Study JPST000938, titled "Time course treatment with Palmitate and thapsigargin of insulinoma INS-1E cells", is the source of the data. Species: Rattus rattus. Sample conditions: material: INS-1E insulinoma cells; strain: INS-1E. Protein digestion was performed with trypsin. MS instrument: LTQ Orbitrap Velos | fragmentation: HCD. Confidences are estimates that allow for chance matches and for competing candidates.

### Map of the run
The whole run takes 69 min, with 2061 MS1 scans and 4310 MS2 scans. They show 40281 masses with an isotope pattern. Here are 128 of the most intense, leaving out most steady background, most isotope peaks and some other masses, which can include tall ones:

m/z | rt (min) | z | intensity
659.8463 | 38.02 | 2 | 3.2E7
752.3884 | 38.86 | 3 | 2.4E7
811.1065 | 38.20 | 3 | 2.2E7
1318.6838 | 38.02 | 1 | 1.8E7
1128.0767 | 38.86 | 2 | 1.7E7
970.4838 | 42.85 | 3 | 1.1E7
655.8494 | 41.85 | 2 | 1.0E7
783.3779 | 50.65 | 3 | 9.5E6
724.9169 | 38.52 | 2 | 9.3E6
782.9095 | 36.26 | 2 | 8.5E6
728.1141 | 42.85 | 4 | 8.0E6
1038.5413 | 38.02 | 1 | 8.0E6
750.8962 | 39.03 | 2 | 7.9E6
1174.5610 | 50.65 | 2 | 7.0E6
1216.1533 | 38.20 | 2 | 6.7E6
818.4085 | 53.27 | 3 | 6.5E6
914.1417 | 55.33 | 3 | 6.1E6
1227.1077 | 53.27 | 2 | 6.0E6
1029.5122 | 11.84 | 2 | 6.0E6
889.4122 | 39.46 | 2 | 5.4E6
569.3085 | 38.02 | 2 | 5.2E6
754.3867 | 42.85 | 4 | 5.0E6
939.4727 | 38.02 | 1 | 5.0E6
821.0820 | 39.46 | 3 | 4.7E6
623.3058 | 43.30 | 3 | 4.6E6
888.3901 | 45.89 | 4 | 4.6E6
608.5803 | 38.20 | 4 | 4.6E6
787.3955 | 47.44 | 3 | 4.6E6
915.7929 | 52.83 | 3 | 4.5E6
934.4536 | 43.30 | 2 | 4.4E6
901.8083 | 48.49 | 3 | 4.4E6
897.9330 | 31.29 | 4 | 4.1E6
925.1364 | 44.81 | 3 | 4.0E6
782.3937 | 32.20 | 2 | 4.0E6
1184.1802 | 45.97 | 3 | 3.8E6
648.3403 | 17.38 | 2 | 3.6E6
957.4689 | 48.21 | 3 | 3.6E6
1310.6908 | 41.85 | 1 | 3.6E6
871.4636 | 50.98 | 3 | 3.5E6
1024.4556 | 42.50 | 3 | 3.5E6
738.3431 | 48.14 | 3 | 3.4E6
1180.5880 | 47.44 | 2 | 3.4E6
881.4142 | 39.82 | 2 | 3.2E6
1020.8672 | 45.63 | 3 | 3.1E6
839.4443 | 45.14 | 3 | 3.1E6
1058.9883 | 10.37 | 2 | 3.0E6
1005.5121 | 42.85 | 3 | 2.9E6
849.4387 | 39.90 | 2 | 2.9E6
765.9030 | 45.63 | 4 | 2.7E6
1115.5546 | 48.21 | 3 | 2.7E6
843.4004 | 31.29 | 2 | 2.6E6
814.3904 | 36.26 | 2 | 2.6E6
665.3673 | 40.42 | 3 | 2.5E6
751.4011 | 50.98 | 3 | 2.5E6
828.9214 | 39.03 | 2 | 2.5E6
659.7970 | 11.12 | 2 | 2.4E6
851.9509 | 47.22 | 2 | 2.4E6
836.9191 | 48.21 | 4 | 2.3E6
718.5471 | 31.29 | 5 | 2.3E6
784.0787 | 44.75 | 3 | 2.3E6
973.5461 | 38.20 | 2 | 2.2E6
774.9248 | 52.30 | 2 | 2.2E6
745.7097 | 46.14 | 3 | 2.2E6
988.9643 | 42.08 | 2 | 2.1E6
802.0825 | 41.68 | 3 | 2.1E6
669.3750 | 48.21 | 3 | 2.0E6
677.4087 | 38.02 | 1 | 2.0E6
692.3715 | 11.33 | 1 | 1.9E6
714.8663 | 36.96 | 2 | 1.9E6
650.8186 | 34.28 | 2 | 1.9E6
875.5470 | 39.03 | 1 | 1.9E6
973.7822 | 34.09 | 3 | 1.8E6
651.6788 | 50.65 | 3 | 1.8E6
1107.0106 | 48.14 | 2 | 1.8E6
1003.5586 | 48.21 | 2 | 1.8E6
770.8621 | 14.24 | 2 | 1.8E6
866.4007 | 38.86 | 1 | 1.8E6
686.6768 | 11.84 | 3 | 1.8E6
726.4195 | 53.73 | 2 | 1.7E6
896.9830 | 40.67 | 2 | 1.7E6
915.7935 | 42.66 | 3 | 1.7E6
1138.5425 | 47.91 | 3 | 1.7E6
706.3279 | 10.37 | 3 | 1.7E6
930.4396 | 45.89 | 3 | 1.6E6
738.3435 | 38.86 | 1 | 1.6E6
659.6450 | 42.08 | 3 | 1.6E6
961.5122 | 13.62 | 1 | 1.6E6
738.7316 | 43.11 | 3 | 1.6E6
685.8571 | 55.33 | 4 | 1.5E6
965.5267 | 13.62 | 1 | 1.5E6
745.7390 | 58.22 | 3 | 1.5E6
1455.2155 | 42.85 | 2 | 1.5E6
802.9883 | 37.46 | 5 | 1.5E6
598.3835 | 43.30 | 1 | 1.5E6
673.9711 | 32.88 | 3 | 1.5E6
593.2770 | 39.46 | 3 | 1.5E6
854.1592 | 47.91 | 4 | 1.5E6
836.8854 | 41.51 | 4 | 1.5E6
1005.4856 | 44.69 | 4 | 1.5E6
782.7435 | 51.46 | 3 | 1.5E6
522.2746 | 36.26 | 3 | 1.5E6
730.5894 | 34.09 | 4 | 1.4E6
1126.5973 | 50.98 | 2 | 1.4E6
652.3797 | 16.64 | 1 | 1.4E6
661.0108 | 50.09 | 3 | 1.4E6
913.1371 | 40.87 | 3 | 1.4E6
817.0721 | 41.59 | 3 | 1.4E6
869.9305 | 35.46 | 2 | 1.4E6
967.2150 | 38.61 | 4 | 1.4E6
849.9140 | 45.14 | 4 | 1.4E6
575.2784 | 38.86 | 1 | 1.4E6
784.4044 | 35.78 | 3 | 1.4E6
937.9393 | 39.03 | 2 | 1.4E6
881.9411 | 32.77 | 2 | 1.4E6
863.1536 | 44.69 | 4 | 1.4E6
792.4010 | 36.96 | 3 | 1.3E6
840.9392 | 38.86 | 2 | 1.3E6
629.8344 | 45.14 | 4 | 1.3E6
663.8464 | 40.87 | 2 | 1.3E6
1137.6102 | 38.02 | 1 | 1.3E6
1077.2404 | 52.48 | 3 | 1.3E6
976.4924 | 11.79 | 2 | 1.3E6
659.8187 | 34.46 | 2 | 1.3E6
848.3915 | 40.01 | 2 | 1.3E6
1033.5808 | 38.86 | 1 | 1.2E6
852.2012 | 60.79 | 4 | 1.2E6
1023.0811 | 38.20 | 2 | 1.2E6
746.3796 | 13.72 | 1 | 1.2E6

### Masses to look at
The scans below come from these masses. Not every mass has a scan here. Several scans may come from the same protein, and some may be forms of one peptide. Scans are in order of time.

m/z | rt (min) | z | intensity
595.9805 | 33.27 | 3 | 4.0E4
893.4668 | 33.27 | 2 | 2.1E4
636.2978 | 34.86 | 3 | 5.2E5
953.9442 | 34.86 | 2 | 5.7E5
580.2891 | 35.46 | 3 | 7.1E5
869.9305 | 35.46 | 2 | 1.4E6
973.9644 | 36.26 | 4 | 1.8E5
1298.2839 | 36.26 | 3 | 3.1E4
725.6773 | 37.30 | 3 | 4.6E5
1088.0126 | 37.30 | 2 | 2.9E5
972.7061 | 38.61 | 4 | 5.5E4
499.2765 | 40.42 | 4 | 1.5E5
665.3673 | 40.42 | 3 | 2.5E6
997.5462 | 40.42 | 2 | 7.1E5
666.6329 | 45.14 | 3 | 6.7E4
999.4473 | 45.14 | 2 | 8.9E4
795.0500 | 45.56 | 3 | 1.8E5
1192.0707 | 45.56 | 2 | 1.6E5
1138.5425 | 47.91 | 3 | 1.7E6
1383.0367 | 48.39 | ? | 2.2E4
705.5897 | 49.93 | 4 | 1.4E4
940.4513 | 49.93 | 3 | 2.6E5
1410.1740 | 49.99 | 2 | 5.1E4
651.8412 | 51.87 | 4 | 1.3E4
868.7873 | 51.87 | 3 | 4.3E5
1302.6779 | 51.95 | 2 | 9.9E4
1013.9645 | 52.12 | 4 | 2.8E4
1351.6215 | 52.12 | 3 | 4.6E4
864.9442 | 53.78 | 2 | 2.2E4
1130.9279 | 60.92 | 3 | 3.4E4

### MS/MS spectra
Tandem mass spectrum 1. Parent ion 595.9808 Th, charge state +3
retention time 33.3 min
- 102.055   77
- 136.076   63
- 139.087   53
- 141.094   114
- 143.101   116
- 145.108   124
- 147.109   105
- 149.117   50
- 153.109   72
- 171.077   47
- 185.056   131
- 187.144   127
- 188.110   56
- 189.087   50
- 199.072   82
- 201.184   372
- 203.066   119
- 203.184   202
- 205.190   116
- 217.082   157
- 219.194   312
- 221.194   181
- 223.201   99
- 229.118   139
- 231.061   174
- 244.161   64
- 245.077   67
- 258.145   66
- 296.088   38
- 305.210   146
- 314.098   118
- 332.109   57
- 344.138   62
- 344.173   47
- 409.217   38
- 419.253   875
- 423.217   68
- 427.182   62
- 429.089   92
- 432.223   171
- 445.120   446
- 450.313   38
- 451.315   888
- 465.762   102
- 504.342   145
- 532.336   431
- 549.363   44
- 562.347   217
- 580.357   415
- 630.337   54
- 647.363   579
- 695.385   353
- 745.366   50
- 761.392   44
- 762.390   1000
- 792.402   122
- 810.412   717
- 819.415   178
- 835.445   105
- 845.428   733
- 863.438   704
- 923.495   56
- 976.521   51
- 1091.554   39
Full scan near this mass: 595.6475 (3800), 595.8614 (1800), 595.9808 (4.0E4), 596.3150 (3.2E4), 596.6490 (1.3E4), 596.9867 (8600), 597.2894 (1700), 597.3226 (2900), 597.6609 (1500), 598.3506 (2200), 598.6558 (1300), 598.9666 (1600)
Fragment matches:
m/z 451.315: y1
m/z 580.357: y2
m/z 695.385: y3
m/z 810.412: y4
m/z 923.495: y5
m/z 419.253: b1
m/z 532.336: b2
m/z 647.363: b3
m/z 762.390: b4
m/z 863.438: b5
m/z 976.521: b6
m/z 1091.554: b7
m/z 562.347: y2-H2O
m/z 792.402: y4-H2O
m/z 630.337: b3-NH3
m/z 745.366: b4-NH3
m/z 845.428: b5-H2O
m/z 504.342: a2
m/z 835.445: a5
m/z 189.087: int. DT-CO
m/z 199.072: int. DT-H2O
m/z 203.066: int. DD-CO
m/z 217.082: int. DT
m/z 229.118: int. LD
m/z 231.061: int. DD
m/z 245.077: int. DE
m/z 314.098: int. DDT-H2O
m/z 332.109: int. DDT
m/z 344.138: int. LDD
m/z 102.055: E immonium
m/z 305.210: tag ion
Best match: (+304.21)-NLDDTIDDEK(+304.21) [very strong, 99%]

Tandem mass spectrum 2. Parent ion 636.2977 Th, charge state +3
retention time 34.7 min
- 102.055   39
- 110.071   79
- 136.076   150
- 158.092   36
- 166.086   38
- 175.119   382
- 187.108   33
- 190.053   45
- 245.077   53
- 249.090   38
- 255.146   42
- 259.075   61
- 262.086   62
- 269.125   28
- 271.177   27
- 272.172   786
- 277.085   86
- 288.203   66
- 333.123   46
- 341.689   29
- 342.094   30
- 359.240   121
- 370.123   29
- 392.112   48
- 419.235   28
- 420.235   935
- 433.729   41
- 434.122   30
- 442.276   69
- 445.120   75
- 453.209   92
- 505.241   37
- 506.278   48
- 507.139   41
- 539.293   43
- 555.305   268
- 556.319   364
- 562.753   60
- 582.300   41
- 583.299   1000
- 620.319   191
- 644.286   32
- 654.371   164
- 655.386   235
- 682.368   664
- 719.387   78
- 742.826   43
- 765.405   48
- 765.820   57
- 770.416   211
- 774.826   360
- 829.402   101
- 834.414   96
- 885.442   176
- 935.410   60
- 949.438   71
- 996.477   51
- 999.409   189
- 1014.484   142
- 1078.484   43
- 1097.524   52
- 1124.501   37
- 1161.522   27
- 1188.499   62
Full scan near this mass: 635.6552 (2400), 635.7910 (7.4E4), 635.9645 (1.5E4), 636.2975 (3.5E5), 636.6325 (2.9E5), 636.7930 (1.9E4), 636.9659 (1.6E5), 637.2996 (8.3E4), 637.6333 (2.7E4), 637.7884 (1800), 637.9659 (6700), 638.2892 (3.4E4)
Fragment matches:
m/z 175.119: y1
m/z 288.203: y2
m/z 359.240: y3
m/z 506.278: y4
m/z 620.319: y5
m/z 719.387: y6
m/z 834.414: y7
m/z 949.438: y8
m/z 1078.484: y9
m/z 420.235: b1
m/z 583.299: b2
m/z 682.368: b3
m/z 829.402: b4
m/z 1188.499: b7
m/z 158.092: y1-NH3
m/z 271.177: y2-NH3
m/z 442.276: y4-CH4SO
m/z 556.319: y5-CH4SO
m/z 655.386: y6-CH4SO
m/z 770.416: y7-CH4SO
m/z 885.442: y8-CH4SO
m/z 1014.484: y9-CH4SO
m/z 1161.522: y10-CH4SO
m/z 765.405: b4-CH4SO
m/z 1124.501: b7-CH4SO
m/z 555.305: a2
m/z 654.371: a3
m/z 245.077: int. ED
m/z 249.090: int. M(+15.99)E-CO
m/z 259.075: int. M(+15.99)E-H2O
m/z 262.086: int. NM(+15.99)
m/z 277.085: int. M(+15.99)E
m/z 333.123: int. NM(+15.99)A
m/z 392.112: int. M(+15.99)ED
m/z 507.139: int. M(+15.99)EDD
m/z 102.055: E immonium
m/z 136.076: Y immonium
Best match: (+304.21)-DYVM(+15.99)EDDVNM(+15.99)AIR [very strong, 99%]

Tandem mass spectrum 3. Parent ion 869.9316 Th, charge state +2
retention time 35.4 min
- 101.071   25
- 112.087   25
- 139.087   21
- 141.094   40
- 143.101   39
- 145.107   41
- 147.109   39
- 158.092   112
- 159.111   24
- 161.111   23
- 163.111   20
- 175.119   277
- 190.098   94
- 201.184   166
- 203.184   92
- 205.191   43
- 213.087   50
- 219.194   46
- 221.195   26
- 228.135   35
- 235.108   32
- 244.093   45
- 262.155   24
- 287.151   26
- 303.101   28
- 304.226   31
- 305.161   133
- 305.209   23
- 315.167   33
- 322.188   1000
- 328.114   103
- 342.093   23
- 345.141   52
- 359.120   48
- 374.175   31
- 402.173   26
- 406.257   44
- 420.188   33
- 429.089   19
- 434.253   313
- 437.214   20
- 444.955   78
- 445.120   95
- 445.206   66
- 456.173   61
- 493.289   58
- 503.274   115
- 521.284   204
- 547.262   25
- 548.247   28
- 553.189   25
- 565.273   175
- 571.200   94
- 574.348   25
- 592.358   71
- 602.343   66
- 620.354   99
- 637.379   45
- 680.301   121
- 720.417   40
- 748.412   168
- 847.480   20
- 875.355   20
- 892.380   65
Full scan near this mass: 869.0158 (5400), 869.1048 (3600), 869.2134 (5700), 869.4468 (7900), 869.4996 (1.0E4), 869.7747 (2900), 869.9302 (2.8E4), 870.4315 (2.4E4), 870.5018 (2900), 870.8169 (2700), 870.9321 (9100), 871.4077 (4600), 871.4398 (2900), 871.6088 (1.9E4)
Fragment matches:
m/z 175.119: y1
m/z 322.188: y2
m/z 437.214: y3
m/z 565.273: y4
m/z 680.301: y5
m/z 892.380: y7
m/z 434.253: b1
m/z 521.284: b2
m/z 620.354: b3
m/z 748.412: b4
m/z 847.480: b5
m/z 158.092: y1-NH3
m/z 305.161: y2-NH3
m/z 420.188: y3-NH3
m/z 547.262: y4-H2O
m/z 548.247: y4-NH3
m/z 875.355: y7-NH3
m/z 503.274: b2-H2O
m/z 602.343: b3-H2O
m/z 406.257: a1
m/z 493.289: a2
m/z 592.358: a3
m/z 720.417: a4
m/z 213.087: int. PD
m/z 228.135: int. VQ
m/z 244.093: int. DQ
m/z 315.167: int. SVQ
m/z 328.114: int. PDD
m/z 359.120: int. DDQ
m/z 456.173: int. PDDQ
m/z 571.200: int. PDDQD
m/z 101.071: Q immonium
m/z 112.087: R-NH3 immonium
m/z 305.209: tag ion
Best match: (+304.21)-ESVQVPDDQDFR [very strong, 99%]

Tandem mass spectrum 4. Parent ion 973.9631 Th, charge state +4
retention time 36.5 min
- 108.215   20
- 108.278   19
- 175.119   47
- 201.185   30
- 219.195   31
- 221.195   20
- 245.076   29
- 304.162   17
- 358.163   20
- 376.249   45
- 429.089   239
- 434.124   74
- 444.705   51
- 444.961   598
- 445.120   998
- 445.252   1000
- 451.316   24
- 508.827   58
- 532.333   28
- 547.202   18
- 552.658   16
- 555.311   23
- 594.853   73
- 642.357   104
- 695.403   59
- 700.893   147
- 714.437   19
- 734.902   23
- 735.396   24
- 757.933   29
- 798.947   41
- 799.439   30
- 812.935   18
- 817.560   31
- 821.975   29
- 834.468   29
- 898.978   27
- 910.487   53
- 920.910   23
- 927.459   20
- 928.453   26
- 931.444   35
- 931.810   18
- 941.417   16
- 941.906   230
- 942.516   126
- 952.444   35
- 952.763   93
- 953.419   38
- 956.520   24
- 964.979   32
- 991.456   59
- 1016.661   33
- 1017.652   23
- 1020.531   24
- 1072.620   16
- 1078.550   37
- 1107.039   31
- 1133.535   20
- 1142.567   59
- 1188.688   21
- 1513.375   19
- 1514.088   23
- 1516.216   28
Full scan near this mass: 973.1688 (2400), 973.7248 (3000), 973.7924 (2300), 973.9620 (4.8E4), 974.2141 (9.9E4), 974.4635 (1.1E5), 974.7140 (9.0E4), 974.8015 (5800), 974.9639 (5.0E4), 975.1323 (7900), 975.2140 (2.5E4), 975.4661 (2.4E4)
Fragment matches:
m/z 175.119: y1
m/z 304.162: y2
m/z 642.357: y5
m/z 991.456: y8
m/z 376.249: b1
m/z 532.333: b3
m/z 695.403: b4
m/z 798.947: b9²⁺
m/z 834.468: b10²⁺
m/z 898.978: b11²⁺
m/z 1020.531: b13²⁺
m/z 927.459: y8-CH4SO
m/z 799.439: b9²⁺ 13C
Best match: (+304.21)-AGVYPEK(+304.21)DQAENEDGAQENTFSM(+15.99)DPQLER [strong, 90%]

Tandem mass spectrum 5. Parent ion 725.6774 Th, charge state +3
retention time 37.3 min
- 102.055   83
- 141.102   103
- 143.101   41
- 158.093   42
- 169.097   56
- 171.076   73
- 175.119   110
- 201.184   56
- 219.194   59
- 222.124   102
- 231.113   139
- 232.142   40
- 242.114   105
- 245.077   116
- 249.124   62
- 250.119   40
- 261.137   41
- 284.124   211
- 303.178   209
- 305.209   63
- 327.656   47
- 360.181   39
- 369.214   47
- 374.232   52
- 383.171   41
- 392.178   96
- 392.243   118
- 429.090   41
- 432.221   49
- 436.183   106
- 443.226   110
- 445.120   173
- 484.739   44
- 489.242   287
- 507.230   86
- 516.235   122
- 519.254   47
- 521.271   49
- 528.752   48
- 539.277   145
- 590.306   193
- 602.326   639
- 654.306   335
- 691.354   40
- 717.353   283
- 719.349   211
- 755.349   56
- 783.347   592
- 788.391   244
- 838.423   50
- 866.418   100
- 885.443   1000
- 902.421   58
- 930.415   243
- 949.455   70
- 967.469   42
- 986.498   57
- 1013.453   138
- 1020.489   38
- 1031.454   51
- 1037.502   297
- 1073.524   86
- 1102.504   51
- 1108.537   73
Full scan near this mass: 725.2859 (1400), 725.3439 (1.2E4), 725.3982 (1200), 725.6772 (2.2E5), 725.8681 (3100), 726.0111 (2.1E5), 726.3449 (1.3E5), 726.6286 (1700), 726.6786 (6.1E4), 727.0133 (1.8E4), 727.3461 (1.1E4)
Fragment matches:
m/z 175.119: y1
m/z 232.142: y2
m/z 303.178: y3
m/z 432.221: y4
m/z 489.242: y5
m/z 602.326: y6
m/z 717.353: y7
m/z 788.391: y8
m/z 885.443: y9
m/z 443.226: y9²⁺
m/z 986.498: y10
m/z 1073.524: y11
m/z 392.243: b1
m/z 539.277: b2
m/z 654.306: b3
m/z 783.347: b4
m/z 930.415: b5
m/z 1031.454: b6
m/z 1102.504: b7
m/z 158.093: y1-NH3
m/z 484.739: y10-H2O²⁺
m/z 528.752: y11-NH3²⁺
m/z 521.271: b2-H2O
m/z 590.306: b3-CH4SO
m/z 719.349: b4-CH4SO
m/z 866.418: b5-CH4SO
m/z 967.469: b6-CH4SO
m/z 1013.453: b6-H2O
m/z 755.349: a4
m/z 902.421: a5
m/z 141.102: int. PA-CO
m/z 169.097: int. PA
m/z 231.113: int. FT-H2O
m/z 245.077: int. DE
m/z 249.124: int. FT
m/z 284.124: int. PAD
m/z 102.055: E immonium
m/z 305.209: tag ion
Best match: (+304.21)-SM(+15.99)DEFTASTPADLGEAGR [very strong, 99%]

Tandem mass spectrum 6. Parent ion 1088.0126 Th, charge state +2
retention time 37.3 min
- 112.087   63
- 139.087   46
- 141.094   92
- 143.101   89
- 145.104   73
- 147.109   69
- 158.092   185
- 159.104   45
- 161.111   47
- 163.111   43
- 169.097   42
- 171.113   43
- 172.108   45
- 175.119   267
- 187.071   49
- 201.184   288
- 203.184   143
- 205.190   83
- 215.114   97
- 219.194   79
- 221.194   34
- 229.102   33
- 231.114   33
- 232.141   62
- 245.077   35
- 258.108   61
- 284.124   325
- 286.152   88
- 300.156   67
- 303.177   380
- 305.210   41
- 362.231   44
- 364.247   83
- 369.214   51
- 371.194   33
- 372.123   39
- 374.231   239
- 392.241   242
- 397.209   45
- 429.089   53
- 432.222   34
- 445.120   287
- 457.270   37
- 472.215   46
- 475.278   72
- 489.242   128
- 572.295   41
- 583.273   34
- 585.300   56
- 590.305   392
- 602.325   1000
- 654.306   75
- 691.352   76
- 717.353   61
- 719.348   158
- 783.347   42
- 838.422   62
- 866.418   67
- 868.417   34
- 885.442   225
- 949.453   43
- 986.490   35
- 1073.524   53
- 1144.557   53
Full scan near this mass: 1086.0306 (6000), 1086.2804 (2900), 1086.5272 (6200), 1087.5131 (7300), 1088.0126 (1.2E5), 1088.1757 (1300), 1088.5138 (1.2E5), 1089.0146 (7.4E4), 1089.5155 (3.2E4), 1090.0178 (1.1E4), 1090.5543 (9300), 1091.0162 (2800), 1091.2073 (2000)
The same neutral mass as scan 5, at another charge and at about the same time. The peaks in common include that scan's y3, y4, y5, y6, y7, y9, y10 and y11.
Fragment matches:
m/z 175.119: y1
m/z 232.141: y2
m/z 303.177: y3
m/z 432.222: y4
m/z 489.242: y5
m/z 602.325: y6
m/z 717.353: y7
m/z 885.442: y9
m/z 986.490: y10
m/z 1073.524: y11
m/z 1144.557: y12
m/z 392.241: b1
m/z 654.306: b3
m/z 783.347: b4
m/z 158.092: y1-NH3
m/z 215.114: y2-NH3
m/z 286.152: y3-NH3
m/z 472.215: y5-NH3
m/z 585.300: y6-NH3
m/z 868.417: y9-NH3
m/z 475.278: b2-CH4SO
m/z 590.305: b3-CH4SO
m/z 719.348: b4-CH4SO
m/z 866.418: b5-CH4SO
m/z 364.247: a1
m/z 169.097: int. PA
m/z 171.113: int. LG
m/z 187.071: int. AD
m/z 245.077: int. DE
m/z 258.108: int. GEA
m/z 284.124: int. PAD
m/z 300.156: int. ADL
m/z 371.194: int. LGEA
m/z 397.209: int. PADL
m/z 583.273: int. PADLGE
m/z 112.087: R-NH3 immonium
m/z 305.210: tag ion
Best match: (+304.21)-SM(+15.99)DEFTASTPADLGEAGR [very strong, 99%]

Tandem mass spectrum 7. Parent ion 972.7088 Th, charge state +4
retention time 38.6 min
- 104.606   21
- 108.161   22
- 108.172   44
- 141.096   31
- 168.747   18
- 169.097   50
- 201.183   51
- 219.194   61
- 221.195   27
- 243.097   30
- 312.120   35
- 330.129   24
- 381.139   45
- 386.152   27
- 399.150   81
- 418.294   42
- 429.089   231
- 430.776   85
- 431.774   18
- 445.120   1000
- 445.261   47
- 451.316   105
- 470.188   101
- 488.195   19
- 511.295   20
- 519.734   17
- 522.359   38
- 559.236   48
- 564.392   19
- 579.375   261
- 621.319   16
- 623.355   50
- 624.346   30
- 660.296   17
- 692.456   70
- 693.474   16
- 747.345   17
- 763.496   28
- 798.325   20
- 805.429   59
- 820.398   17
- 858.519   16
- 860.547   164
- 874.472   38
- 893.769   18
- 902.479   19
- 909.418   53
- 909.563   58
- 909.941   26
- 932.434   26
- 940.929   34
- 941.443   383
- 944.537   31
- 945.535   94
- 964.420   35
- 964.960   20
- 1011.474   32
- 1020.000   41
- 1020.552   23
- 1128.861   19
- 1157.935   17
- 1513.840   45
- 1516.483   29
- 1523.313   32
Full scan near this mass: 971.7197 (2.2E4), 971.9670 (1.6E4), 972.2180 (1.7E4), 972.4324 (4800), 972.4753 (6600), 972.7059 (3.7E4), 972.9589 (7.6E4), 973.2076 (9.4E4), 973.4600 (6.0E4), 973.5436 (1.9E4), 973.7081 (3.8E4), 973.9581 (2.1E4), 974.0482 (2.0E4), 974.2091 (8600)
Fragment matches:
m/z 451.316: y1
m/z 564.392: y2
m/z 941.443: y14²⁺
m/z 621.319: b4
m/z 932.434: y14-H2O²⁺
Best match: (+304.21)-DGSGM(+15.99)YELFAFISHMGTSTMSGHYVC(+57.02)HIK(+304.21) [very weak, 30%] or (+304.21)-DGSGMYELFAFISHMGTSTM(+15.99)SGHYVC(+57.02)HIK(+304.21) [very weak, 15%] or (+304.21)-DGSGMYELFAFISHM(+15.99)GTSTMSGHYVC(+57.02)HIK(+304.21) [very weak, 15%]

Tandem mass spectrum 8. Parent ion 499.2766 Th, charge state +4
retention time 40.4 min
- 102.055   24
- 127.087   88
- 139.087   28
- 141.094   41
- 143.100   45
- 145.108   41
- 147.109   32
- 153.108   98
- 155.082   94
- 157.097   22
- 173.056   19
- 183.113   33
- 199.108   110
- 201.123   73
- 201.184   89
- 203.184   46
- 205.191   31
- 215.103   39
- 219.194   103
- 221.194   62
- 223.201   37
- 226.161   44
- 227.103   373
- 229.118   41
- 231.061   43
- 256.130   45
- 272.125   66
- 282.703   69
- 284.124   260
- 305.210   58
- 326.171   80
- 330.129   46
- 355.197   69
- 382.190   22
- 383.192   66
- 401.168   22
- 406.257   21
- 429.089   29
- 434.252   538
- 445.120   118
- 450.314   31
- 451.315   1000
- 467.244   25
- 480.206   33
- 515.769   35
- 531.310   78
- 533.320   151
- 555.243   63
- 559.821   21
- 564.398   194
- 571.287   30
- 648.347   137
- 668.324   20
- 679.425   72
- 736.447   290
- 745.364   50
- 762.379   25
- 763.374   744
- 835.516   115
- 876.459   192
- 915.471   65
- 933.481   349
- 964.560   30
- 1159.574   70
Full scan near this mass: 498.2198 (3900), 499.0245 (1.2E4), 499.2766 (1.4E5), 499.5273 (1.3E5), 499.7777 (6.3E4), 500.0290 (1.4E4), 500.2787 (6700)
Fragment matches:
m/z 451.315: y1
m/z 226.161: y1²⁺
m/z 564.398: y2
m/z 282.703: y2²⁺
m/z 679.425: y3
m/z 736.447: y4
m/z 835.516: y5
m/z 964.560: y6
m/z 531.310: y7²⁺
m/z 559.821: y8²⁺
m/z 434.252: b1
m/z 533.320: b2
m/z 648.347: b3
m/z 763.374: b4
m/z 876.459: b5
m/z 933.481: b6
m/z 1159.574: b8
m/z 745.364: b4-H2O
m/z 915.471: b6-H2O
m/z 406.257: a1
m/z 127.087: int. GP-CO
m/z 155.082: int. GP
m/z 157.097: int. VG
m/z 173.056: int. GD
m/z 199.108: int. PE-CO
m/z 201.123: int. DL-CO
m/z 215.103: int. VD
m/z 227.103: int. PE
m/z 229.118: int. DL
m/z 231.061: int. DD
m/z 272.125: int. VGD
m/z 284.124: int. GPE
m/z 326.171: int. PEV
m/z 330.129: int. VDD
m/z 383.192: int. DLGP
m/z 401.168: int. DDLG
m/z 102.055: E immonium
m/z 305.210: tag ion
Best match: (+304.21)-EVDDLGPEVGDIK(+304.21) [very strong, 99%]

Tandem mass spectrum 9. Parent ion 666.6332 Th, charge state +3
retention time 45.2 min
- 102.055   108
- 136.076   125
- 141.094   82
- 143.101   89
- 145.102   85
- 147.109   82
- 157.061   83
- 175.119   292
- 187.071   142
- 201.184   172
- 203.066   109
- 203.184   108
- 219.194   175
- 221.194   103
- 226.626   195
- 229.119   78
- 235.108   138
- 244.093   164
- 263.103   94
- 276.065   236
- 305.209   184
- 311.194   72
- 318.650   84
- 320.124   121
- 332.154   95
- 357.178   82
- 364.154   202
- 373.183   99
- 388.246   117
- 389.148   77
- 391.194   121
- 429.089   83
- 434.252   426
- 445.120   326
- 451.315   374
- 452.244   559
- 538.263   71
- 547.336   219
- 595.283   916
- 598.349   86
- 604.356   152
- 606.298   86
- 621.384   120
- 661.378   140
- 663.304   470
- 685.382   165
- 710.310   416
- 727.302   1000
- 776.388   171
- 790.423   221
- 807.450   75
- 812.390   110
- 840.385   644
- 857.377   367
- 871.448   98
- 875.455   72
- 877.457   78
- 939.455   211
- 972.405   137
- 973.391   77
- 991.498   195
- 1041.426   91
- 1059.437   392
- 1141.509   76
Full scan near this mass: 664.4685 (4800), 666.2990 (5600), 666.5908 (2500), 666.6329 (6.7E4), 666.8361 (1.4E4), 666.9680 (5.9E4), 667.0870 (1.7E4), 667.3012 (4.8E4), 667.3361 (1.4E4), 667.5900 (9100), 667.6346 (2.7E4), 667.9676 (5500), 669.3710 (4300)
Fragment matches:
m/z 175.119: y1
m/z 391.194: y3
m/z 538.263: y4
m/z 595.283: y5
m/z 710.310: y6
m/z 857.377: y7
m/z 972.405: y8
m/z 1059.437: y9
m/z 452.244: b1
m/z 727.302: b3
m/z 840.385: b4
m/z 939.455: b5
m/z 1141.509: b7
m/z 373.183: y3-H2O
m/z 1041.426: y9-H2O
m/z 663.304: b3-CH4SO
m/z 776.388: b4-CH4SO
m/z 875.455: b5-CH4SO
m/z 812.390: a4
m/z 203.066: int. SD
m/z 229.119: int. DL
m/z 235.108: int. FS
m/z 263.103: int. DF
m/z 276.065: int. C(+57.02)D
m/z 320.124: int. FDG
m/z 364.154: int. FSE
m/z 389.148: int. C(+57.02)DL
m/z 102.055: E immonium
m/z 305.209: tag ion
m/z 973.391: y8 13C
Best match: (+304.21)-M(+15.99)C(+57.02)DLVSDFDGFSER [very strong, 99%]

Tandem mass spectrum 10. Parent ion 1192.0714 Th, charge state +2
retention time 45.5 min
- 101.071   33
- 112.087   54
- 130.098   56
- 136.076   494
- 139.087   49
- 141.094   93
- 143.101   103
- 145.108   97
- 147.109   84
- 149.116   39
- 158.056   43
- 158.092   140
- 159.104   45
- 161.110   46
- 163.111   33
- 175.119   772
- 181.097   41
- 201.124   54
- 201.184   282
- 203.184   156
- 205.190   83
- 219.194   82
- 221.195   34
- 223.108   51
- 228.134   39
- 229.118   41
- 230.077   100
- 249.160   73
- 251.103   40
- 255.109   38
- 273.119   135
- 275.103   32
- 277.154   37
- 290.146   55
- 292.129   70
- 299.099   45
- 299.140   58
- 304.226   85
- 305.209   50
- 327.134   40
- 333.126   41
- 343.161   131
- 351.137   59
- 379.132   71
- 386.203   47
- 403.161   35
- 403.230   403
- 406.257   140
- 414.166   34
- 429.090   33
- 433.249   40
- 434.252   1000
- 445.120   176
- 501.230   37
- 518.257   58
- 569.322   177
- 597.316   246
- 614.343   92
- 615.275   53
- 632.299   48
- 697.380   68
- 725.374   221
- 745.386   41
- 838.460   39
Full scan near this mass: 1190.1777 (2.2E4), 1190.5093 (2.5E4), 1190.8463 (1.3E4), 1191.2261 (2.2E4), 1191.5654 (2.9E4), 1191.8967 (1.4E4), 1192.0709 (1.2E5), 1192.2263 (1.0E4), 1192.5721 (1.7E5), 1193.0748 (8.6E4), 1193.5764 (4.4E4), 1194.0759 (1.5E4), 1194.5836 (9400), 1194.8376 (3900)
Fragment matches:
m/z 175.119: y1
m/z 290.146: y2
m/z 403.230: y3
m/z 518.257: y4
m/z 632.299: y5
m/z 745.386: y6
m/z 434.252: b1
m/z 597.316: b2
m/z 725.374: b3
m/z 838.460: b4
m/z 158.092: y1-NH3
m/z 273.119: y2-NH3
m/z 386.203: y3-NH3
m/z 501.230: y4-NH3
m/z 406.257: a1
m/z 569.322: a2
m/z 697.380: a3
m/z 201.124: int. DL-CO
m/z 223.108: int. SY-CO
m/z 228.134: int. LN
m/z 229.118: int. DL
m/z 230.077: int. ND
m/z 249.160: int. YL-CO
m/z 251.103: int. SY
m/z 277.154: int. YL
m/z 292.129: int. YQ
m/z 299.140: int. YY-CO
m/z 327.134: int. YY
m/z 343.161: int. LND
m/z 414.166: int. SYY
m/z 101.071: Q immonium
m/z 112.087: R-NH3 immonium
m/z 136.076: Y immonium
m/z 305.209: tag ion
Best match: (+304.21)-EYQLNDSASYYLNDLDR [very strong, 99%]

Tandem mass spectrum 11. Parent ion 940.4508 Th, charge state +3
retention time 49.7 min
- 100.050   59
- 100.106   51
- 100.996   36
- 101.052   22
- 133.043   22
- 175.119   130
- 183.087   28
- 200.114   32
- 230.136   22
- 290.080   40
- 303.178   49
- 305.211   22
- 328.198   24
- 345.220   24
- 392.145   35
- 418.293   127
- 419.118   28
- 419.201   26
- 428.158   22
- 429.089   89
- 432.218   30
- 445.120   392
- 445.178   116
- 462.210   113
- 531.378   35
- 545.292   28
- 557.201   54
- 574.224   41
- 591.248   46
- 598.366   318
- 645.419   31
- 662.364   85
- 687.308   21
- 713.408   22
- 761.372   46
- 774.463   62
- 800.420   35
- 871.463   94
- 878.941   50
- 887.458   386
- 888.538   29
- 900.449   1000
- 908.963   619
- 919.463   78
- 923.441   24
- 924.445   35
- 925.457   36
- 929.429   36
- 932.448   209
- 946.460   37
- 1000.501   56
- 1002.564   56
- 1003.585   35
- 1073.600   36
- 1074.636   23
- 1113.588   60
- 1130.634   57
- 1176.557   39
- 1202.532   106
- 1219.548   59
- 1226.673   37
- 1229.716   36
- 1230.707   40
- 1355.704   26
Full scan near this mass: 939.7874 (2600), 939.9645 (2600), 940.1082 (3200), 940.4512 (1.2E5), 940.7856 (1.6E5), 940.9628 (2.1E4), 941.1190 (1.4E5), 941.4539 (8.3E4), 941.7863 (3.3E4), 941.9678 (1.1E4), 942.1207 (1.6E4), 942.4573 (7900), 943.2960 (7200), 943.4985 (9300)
Fragment matches:
m/z 175.119: y1
m/z 303.178: y2
m/z 432.218: y3
m/z 545.292: y4
m/z 761.372: y6
m/z 924.445: y7
m/z 418.293: b1
m/z 531.378: b2
m/z 645.419: b3
m/z 774.463: b4
m/z 1002.564: b6
m/z 1073.600: b7
m/z 1130.634: b8
m/z 1229.716: b9
m/z 1113.588: b8-NH3
m/z 133.043: C(cam) immonium
m/z 305.211: tag ion
m/z 925.457: y7 13C
m/z 1230.707: b9 13C
Best match: (+304.21)-ILNEIDAGVC(+57.02)EEM(+15.99)TYSEIEQR [strong, 90%]

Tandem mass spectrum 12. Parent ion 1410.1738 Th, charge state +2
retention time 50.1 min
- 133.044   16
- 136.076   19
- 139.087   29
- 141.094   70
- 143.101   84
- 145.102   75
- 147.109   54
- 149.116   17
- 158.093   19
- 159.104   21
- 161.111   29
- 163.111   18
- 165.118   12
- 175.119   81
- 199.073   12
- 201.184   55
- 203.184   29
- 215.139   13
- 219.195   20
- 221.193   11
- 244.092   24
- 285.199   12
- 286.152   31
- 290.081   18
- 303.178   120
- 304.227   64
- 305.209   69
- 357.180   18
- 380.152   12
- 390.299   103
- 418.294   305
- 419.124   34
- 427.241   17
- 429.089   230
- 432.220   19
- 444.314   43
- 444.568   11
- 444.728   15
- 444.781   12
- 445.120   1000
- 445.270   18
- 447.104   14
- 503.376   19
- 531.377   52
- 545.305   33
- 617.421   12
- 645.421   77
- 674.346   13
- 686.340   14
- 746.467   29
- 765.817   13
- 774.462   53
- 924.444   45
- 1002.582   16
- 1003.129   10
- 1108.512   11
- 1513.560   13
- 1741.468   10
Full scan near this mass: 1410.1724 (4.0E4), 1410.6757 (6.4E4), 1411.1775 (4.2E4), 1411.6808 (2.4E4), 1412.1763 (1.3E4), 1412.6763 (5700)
Same neutral mass as scan 11, at another charge and at about the same time. Recurring here: scan 11's b3, b4, b6, y1, y2, y3, y4 and y7.
Fragment matches:
m/z 175.119: y1
m/z 303.178: y2
m/z 432.220: y3
m/z 545.305: y4
m/z 674.346: y5
m/z 924.444: y7
m/z 418.294: b1
m/z 531.377: b2
m/z 645.421: b3
m/z 774.462: b4
m/z 1002.582: b6
m/z 158.093: y1-NH3
m/z 286.152: y2-NH3
m/z 1108.512: y9-CH4SO
m/z 390.299: a1
m/z 746.467: a4
m/z 244.092: int. DAG
m/z 357.180: int. LNE
m/z 380.152: int. YSE
m/z 419.124: int. C(+57.02)EE
m/z 133.044: C(cam) immonium
m/z 136.076: Y immonium
m/z 305.209: tag ion
Best match: (+304.21)-ILNEIDAGVC(+57.02)EEM(+15.99)TYSEIEQR [very strong, 99%]

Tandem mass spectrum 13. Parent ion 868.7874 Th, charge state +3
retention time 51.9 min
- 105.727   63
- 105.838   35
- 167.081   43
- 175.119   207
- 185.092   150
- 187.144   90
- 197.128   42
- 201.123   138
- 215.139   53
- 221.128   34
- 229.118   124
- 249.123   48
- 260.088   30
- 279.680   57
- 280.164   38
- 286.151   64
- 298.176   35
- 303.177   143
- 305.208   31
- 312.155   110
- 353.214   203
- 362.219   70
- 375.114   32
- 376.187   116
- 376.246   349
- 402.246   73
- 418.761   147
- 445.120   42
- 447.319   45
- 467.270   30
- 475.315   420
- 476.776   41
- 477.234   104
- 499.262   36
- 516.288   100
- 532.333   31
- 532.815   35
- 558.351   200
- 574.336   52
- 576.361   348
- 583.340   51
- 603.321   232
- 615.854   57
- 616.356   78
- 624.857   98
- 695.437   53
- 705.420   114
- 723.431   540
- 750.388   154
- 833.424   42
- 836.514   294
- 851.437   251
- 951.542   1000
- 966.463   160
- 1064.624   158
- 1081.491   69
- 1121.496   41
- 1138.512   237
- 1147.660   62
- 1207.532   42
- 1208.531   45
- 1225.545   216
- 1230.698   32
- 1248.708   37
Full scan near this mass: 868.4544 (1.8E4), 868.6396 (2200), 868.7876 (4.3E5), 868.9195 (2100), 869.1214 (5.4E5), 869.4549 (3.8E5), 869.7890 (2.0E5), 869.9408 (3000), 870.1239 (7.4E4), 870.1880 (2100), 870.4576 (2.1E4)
Fragment matches:
m/z 175.119: y1
m/z 303.177: y2
m/z 402.246: y3
m/z 516.288: y4
m/z 603.321: y5
m/z 750.388: y6
m/z 851.437: y7
m/z 966.463: y8
m/z 1081.491: y9
m/z 1138.512: y10
m/z 1225.545: y11
m/z 376.246: b1
m/z 475.315: b2
m/z 576.361: b3
m/z 723.431: b4
m/z 836.514: b5
m/z 951.542: b6
m/z 1064.624: b7
m/z 286.151: y2-NH3
m/z 499.262: y4-NH3
m/z 833.424: y7-H2O
m/z 1121.496: y10-NH3
m/z 1207.532: y11-H2O
m/z 558.351: b3-H2O
m/z 705.420: b4-H2O
m/z 1147.660: b8-H2O
m/z 1248.708: b9-H2O
m/z 447.319: a2
m/z 695.437: a4
m/z 187.144: int. LT-CO
m/z 197.128: int. LT-H2O
m/z 201.123: int. VT
m/z 215.139: int. LT
m/z 221.128: int. TF-CO
m/z 229.118: int. ID
m/z 249.123: int. TF
m/z 260.088: int. SGD
m/z 375.114: int. SGDD
m/z 376.187: int. FID
m/z 477.234: int. TFID
m/z 305.208: tag ion
m/z 1208.531: y11-H2O 13C
Best match: (+304.21)-AVTFIDLTTLSGDDTFSNVQR [very strong, 99%]

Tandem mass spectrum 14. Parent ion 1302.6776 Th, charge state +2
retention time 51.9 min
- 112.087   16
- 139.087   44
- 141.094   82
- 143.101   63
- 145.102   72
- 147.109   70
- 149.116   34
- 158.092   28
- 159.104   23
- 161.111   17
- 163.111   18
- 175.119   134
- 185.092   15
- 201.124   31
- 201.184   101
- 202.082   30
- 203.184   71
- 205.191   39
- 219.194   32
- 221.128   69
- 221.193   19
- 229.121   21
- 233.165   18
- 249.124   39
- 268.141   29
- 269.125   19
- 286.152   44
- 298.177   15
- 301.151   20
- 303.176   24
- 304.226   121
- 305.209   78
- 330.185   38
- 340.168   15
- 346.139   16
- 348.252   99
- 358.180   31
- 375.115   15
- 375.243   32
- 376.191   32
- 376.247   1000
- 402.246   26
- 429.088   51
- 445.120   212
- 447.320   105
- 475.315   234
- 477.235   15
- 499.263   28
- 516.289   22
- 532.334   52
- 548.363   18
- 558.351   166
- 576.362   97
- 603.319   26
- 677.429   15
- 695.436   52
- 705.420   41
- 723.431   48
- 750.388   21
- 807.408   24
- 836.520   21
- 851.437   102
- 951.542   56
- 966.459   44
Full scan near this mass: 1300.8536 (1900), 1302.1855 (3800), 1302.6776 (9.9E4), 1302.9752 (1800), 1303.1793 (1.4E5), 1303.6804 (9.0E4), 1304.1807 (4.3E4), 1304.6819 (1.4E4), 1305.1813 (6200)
The same neutral mass as scan 13, in a different charge state and at about the same time. Shared peaks include that scan's y1, y2, y3, y4, y5, y6, y7 and y8.
Fragment matches:
m/z 175.119: y1
m/z 303.176: y2
m/z 402.246: y3
m/z 516.289: y4
m/z 603.319: y5
m/z 750.388: y6
m/z 851.437: y7
m/z 966.459: y8
m/z 376.247: b1
m/z 475.315: b2
m/z 576.362: b3
m/z 723.431: b4
m/z 836.520: b5
m/z 951.542: b6
m/z 158.092: y1-NH3
m/z 286.152: y2-NH3
m/z 499.263: y4-NH3
m/z 558.351: b3-H2O
m/z 705.420: b4-H2O
m/z 348.252: a1
m/z 447.320: a2
m/z 548.363: a3
m/z 695.436: a4
m/z 201.124: int. VT
m/z 202.082: int. SN
m/z 221.128: int. TF-CO
m/z 229.121: int. ID
m/z 249.124: int. TF
m/z 301.151: int. SNV
m/z 375.115: int. SGDD
m/z 376.191: int. FID
m/z 477.235: int. TFID
m/z 112.087: R-NH3 immonium
m/z 305.209: tag ion
Best match: (+304.21)-AVTFIDLTTLSGDDTFSNVQR [very strong, 99%]

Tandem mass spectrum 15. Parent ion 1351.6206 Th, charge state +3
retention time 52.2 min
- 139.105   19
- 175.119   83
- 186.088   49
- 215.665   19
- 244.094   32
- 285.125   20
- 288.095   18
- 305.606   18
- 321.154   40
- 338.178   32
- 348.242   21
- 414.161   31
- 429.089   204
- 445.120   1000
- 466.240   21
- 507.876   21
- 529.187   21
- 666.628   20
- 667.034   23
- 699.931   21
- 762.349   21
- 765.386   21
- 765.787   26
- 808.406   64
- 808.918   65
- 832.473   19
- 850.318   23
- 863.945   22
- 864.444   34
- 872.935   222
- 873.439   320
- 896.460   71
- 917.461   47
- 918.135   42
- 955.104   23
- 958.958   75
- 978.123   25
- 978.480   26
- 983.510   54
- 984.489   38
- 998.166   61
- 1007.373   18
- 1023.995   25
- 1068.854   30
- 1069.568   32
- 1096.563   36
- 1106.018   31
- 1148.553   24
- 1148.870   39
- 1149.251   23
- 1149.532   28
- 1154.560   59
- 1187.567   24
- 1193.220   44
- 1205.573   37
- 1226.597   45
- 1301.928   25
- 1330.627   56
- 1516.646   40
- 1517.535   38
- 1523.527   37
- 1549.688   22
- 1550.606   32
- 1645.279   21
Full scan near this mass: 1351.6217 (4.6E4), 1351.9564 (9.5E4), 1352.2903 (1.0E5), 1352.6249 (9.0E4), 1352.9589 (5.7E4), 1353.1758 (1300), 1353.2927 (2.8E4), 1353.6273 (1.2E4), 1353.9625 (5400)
Fragment matches:
m/z 175.119: y1
m/z 338.178: y2
m/z 466.240: y3
m/z 896.460: y7
m/z 1096.563: y9
m/z 808.406: y13²⁺
m/z 872.935: y14²⁺
m/z 958.958: y16²⁺
m/z 414.161: b4
m/z 529.187: b5
m/z 321.154: y2-NH3
m/z 808.918: y13²⁺ 13C
m/z 873.439: y14²⁺ 13C
Best match: (+42.01)-GANEDQEM(+15.99)ELEALRSIYEGDESFRELSPVSFQYR [strong, 90%]

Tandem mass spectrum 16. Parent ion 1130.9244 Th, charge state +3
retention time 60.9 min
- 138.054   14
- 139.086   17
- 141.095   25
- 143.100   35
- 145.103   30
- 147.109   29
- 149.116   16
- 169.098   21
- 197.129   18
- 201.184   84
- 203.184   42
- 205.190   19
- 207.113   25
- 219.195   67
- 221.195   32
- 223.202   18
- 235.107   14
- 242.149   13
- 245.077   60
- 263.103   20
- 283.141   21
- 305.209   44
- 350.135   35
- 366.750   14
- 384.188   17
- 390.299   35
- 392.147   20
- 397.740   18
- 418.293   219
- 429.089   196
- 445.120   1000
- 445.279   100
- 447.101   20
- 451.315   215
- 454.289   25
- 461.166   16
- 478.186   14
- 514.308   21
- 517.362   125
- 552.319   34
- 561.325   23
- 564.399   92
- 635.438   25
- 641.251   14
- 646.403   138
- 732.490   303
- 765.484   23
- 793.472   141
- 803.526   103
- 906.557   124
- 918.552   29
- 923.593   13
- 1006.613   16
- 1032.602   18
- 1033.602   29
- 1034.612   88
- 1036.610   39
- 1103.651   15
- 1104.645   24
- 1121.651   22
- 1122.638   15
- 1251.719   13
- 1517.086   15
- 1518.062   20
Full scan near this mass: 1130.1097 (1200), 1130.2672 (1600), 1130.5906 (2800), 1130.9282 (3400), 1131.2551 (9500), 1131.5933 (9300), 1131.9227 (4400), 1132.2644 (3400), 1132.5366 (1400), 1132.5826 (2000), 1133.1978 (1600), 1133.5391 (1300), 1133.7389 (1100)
Fragment matches:
m/z 451.315: y1
m/z 564.399: y2
m/z 635.438: y3
m/z 732.490: y4
m/z 366.750: y4²⁺
m/z 803.526: y5
m/z 918.552: y6
m/z 418.293: b1
m/z 517.362: b2
m/z 646.403: b3
m/z 793.472: b4
m/z 906.557: b5
m/z 1034.612: b6
m/z 1121.651: b7
m/z 1103.651: b7-H2O
m/z 390.299: a1
m/z 765.484: a4
m/z 1006.613: a6
m/z 169.098: int. AP
m/z 207.113: int. SF-CO
m/z 235.107: int. SF
m/z 242.149: int. LQ
m/z 245.077: int. DE
m/z 263.103: int. FD
m/z 350.135: int. SFD
m/z 392.147: int. FDE
m/z 478.186: int. QSFD
m/z 305.209: tag ion
m/z 1122.638: b7 13C
Best match: (+304.21)-IVEFLQSFDEITAMTGDGVN(+0.98)DAPALK(+304.21) [weak, 55%] or (+304.21)-IVEFLQSFDEITAMTGDGVNDAPALK(+304.21) at M+1 [very weak, 30%]

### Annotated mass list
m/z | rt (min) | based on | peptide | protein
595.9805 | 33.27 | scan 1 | (+304.21)-NLDDTIDDEK(+304.21) | Pabpc4
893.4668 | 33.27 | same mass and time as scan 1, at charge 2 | (+304.21)-NLDDTIDDEK(+304.21) | Pabpc4
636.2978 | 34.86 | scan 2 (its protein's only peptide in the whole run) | (+304.21)-DYVM(+15.99)EDDVNM(+15.99)AIR | Mcm2 (rests on one peptide)
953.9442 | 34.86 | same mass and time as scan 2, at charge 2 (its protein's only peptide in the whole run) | (+304.21)-DYVM(+15.99)EDDVNM(+15.99)AIR | Mcm2 (rests on one peptide)
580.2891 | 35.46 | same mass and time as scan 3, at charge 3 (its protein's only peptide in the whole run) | (+304.21)-ESVQVPDDQDFR | Stard10 (rests on one peptide)
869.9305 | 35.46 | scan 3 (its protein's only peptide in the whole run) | (+304.21)-ESVQVPDDQDFR | Stard10 (rests on one peptide)
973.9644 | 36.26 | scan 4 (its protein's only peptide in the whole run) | (+304.21)-AGVYPEK(+304.21)DQAENEDGAQENTFSM(+15.99)DPQLER | Dnm2 (rests on one peptide)
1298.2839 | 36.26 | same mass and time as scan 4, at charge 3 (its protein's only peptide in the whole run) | (+304.21)-AGVYPEK(+304.21)DQAENEDGAQENTFSM(+15.99)DPQLER | Dnm2 (rests on one peptide)
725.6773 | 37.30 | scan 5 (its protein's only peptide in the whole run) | (+304.21)-SM(+15.99)DEFTASTPADLGEAGR | Wapl (rests on one peptide)
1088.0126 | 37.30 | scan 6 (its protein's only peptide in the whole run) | (+304.21)-SM(+15.99)DEFTASTPADLGEAGR | Wapl (rests on one peptide)
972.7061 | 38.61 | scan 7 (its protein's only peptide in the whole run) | (+304.21)-DGSGM(+15.99)YELFAFISHMGTSTMSGHYVC(+57.02)HIK(+304.21) (only a guess) | Usp13, if the peptide is right (rests on one peptide)
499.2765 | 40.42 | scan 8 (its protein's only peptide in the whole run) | (+304.21)-EVDDLGPEVGDIK(+304.21) | Dhx15 (rests on one peptide)
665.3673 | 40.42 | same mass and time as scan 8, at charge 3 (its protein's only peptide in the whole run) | (+304.21)-EVDDLGPEVGDIK(+304.21) | Dhx15 (rests on one peptide)
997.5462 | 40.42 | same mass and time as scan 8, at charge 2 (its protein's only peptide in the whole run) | (+304.21)-EVDDLGPEVGDIK(+304.21) | Dhx15 (rests on one peptide)
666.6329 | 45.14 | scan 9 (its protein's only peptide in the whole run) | (+304.21)-M(+15.99)C(+57.02)DLVSDFDGFSER | Adss2 (rests on one peptide)
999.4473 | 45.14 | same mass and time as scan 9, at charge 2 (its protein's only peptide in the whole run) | (+304.21)-M(+15.99)C(+57.02)DLVSDFDGFSER | Adss2 (rests on one peptide)
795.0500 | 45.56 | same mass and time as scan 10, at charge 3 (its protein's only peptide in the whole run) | (+304.21)-EYQLNDSASYYLNDLDR | Gnai3 (rests on one peptide)
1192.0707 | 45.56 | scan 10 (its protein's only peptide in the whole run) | (+304.21)-EYQLNDSASYYLNDLDR | Gnai3 (rests on one peptide)
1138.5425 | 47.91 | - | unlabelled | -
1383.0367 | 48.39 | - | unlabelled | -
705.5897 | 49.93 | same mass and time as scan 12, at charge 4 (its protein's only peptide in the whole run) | (+304.21)-ILNEIDAGVC(+57.02)EEM(+15.99)TYSEIEQR | Pfkfb2 (rests on one peptide)
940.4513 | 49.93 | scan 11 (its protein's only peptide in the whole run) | (+304.21)-ILNEIDAGVC(+57.02)EEM(+15.99)TYSEIEQR | Pfkfb2 (rests on one peptide)
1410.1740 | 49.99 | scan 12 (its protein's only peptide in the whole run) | (+304.21)-ILNEIDAGVC(+57.02)EEM(+15.99)TYSEIEQR | Pfkfb2 (rests on one peptide)
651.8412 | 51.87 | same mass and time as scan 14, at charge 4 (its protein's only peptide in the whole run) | (+304.21)-AVTFIDLTTLSGDDTFSNVQR | Dera (rests on one peptide)
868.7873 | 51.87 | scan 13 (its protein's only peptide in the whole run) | (+304.21)-AVTFIDLTTLSGDDTFSNVQR | Dera (rests on one peptide)
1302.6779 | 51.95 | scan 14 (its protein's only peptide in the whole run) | (+304.21)-AVTFIDLTTLSGDDTFSNVQR | Dera (rests on one peptide)
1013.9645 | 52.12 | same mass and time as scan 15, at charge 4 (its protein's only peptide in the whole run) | (+42.01)-GANEDQEM(+15.99)ELEALRSIYEGDESFRELSPVSFQYR | Rwdd4 (rests on one peptide)
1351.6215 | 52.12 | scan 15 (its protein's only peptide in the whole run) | (+42.01)-GANEDQEM(+15.99)ELEALRSIYEGDESFRELSPVSFQYR | Rwdd4 (rests on one peptide)
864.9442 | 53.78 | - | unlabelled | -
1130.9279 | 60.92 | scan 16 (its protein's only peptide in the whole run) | (+304.21)-IVEFLQSFDEITAMTGDGVN(+0.98)DAPALK(+304.21) (uncertain) | Atp2a2 (rests on one peptide)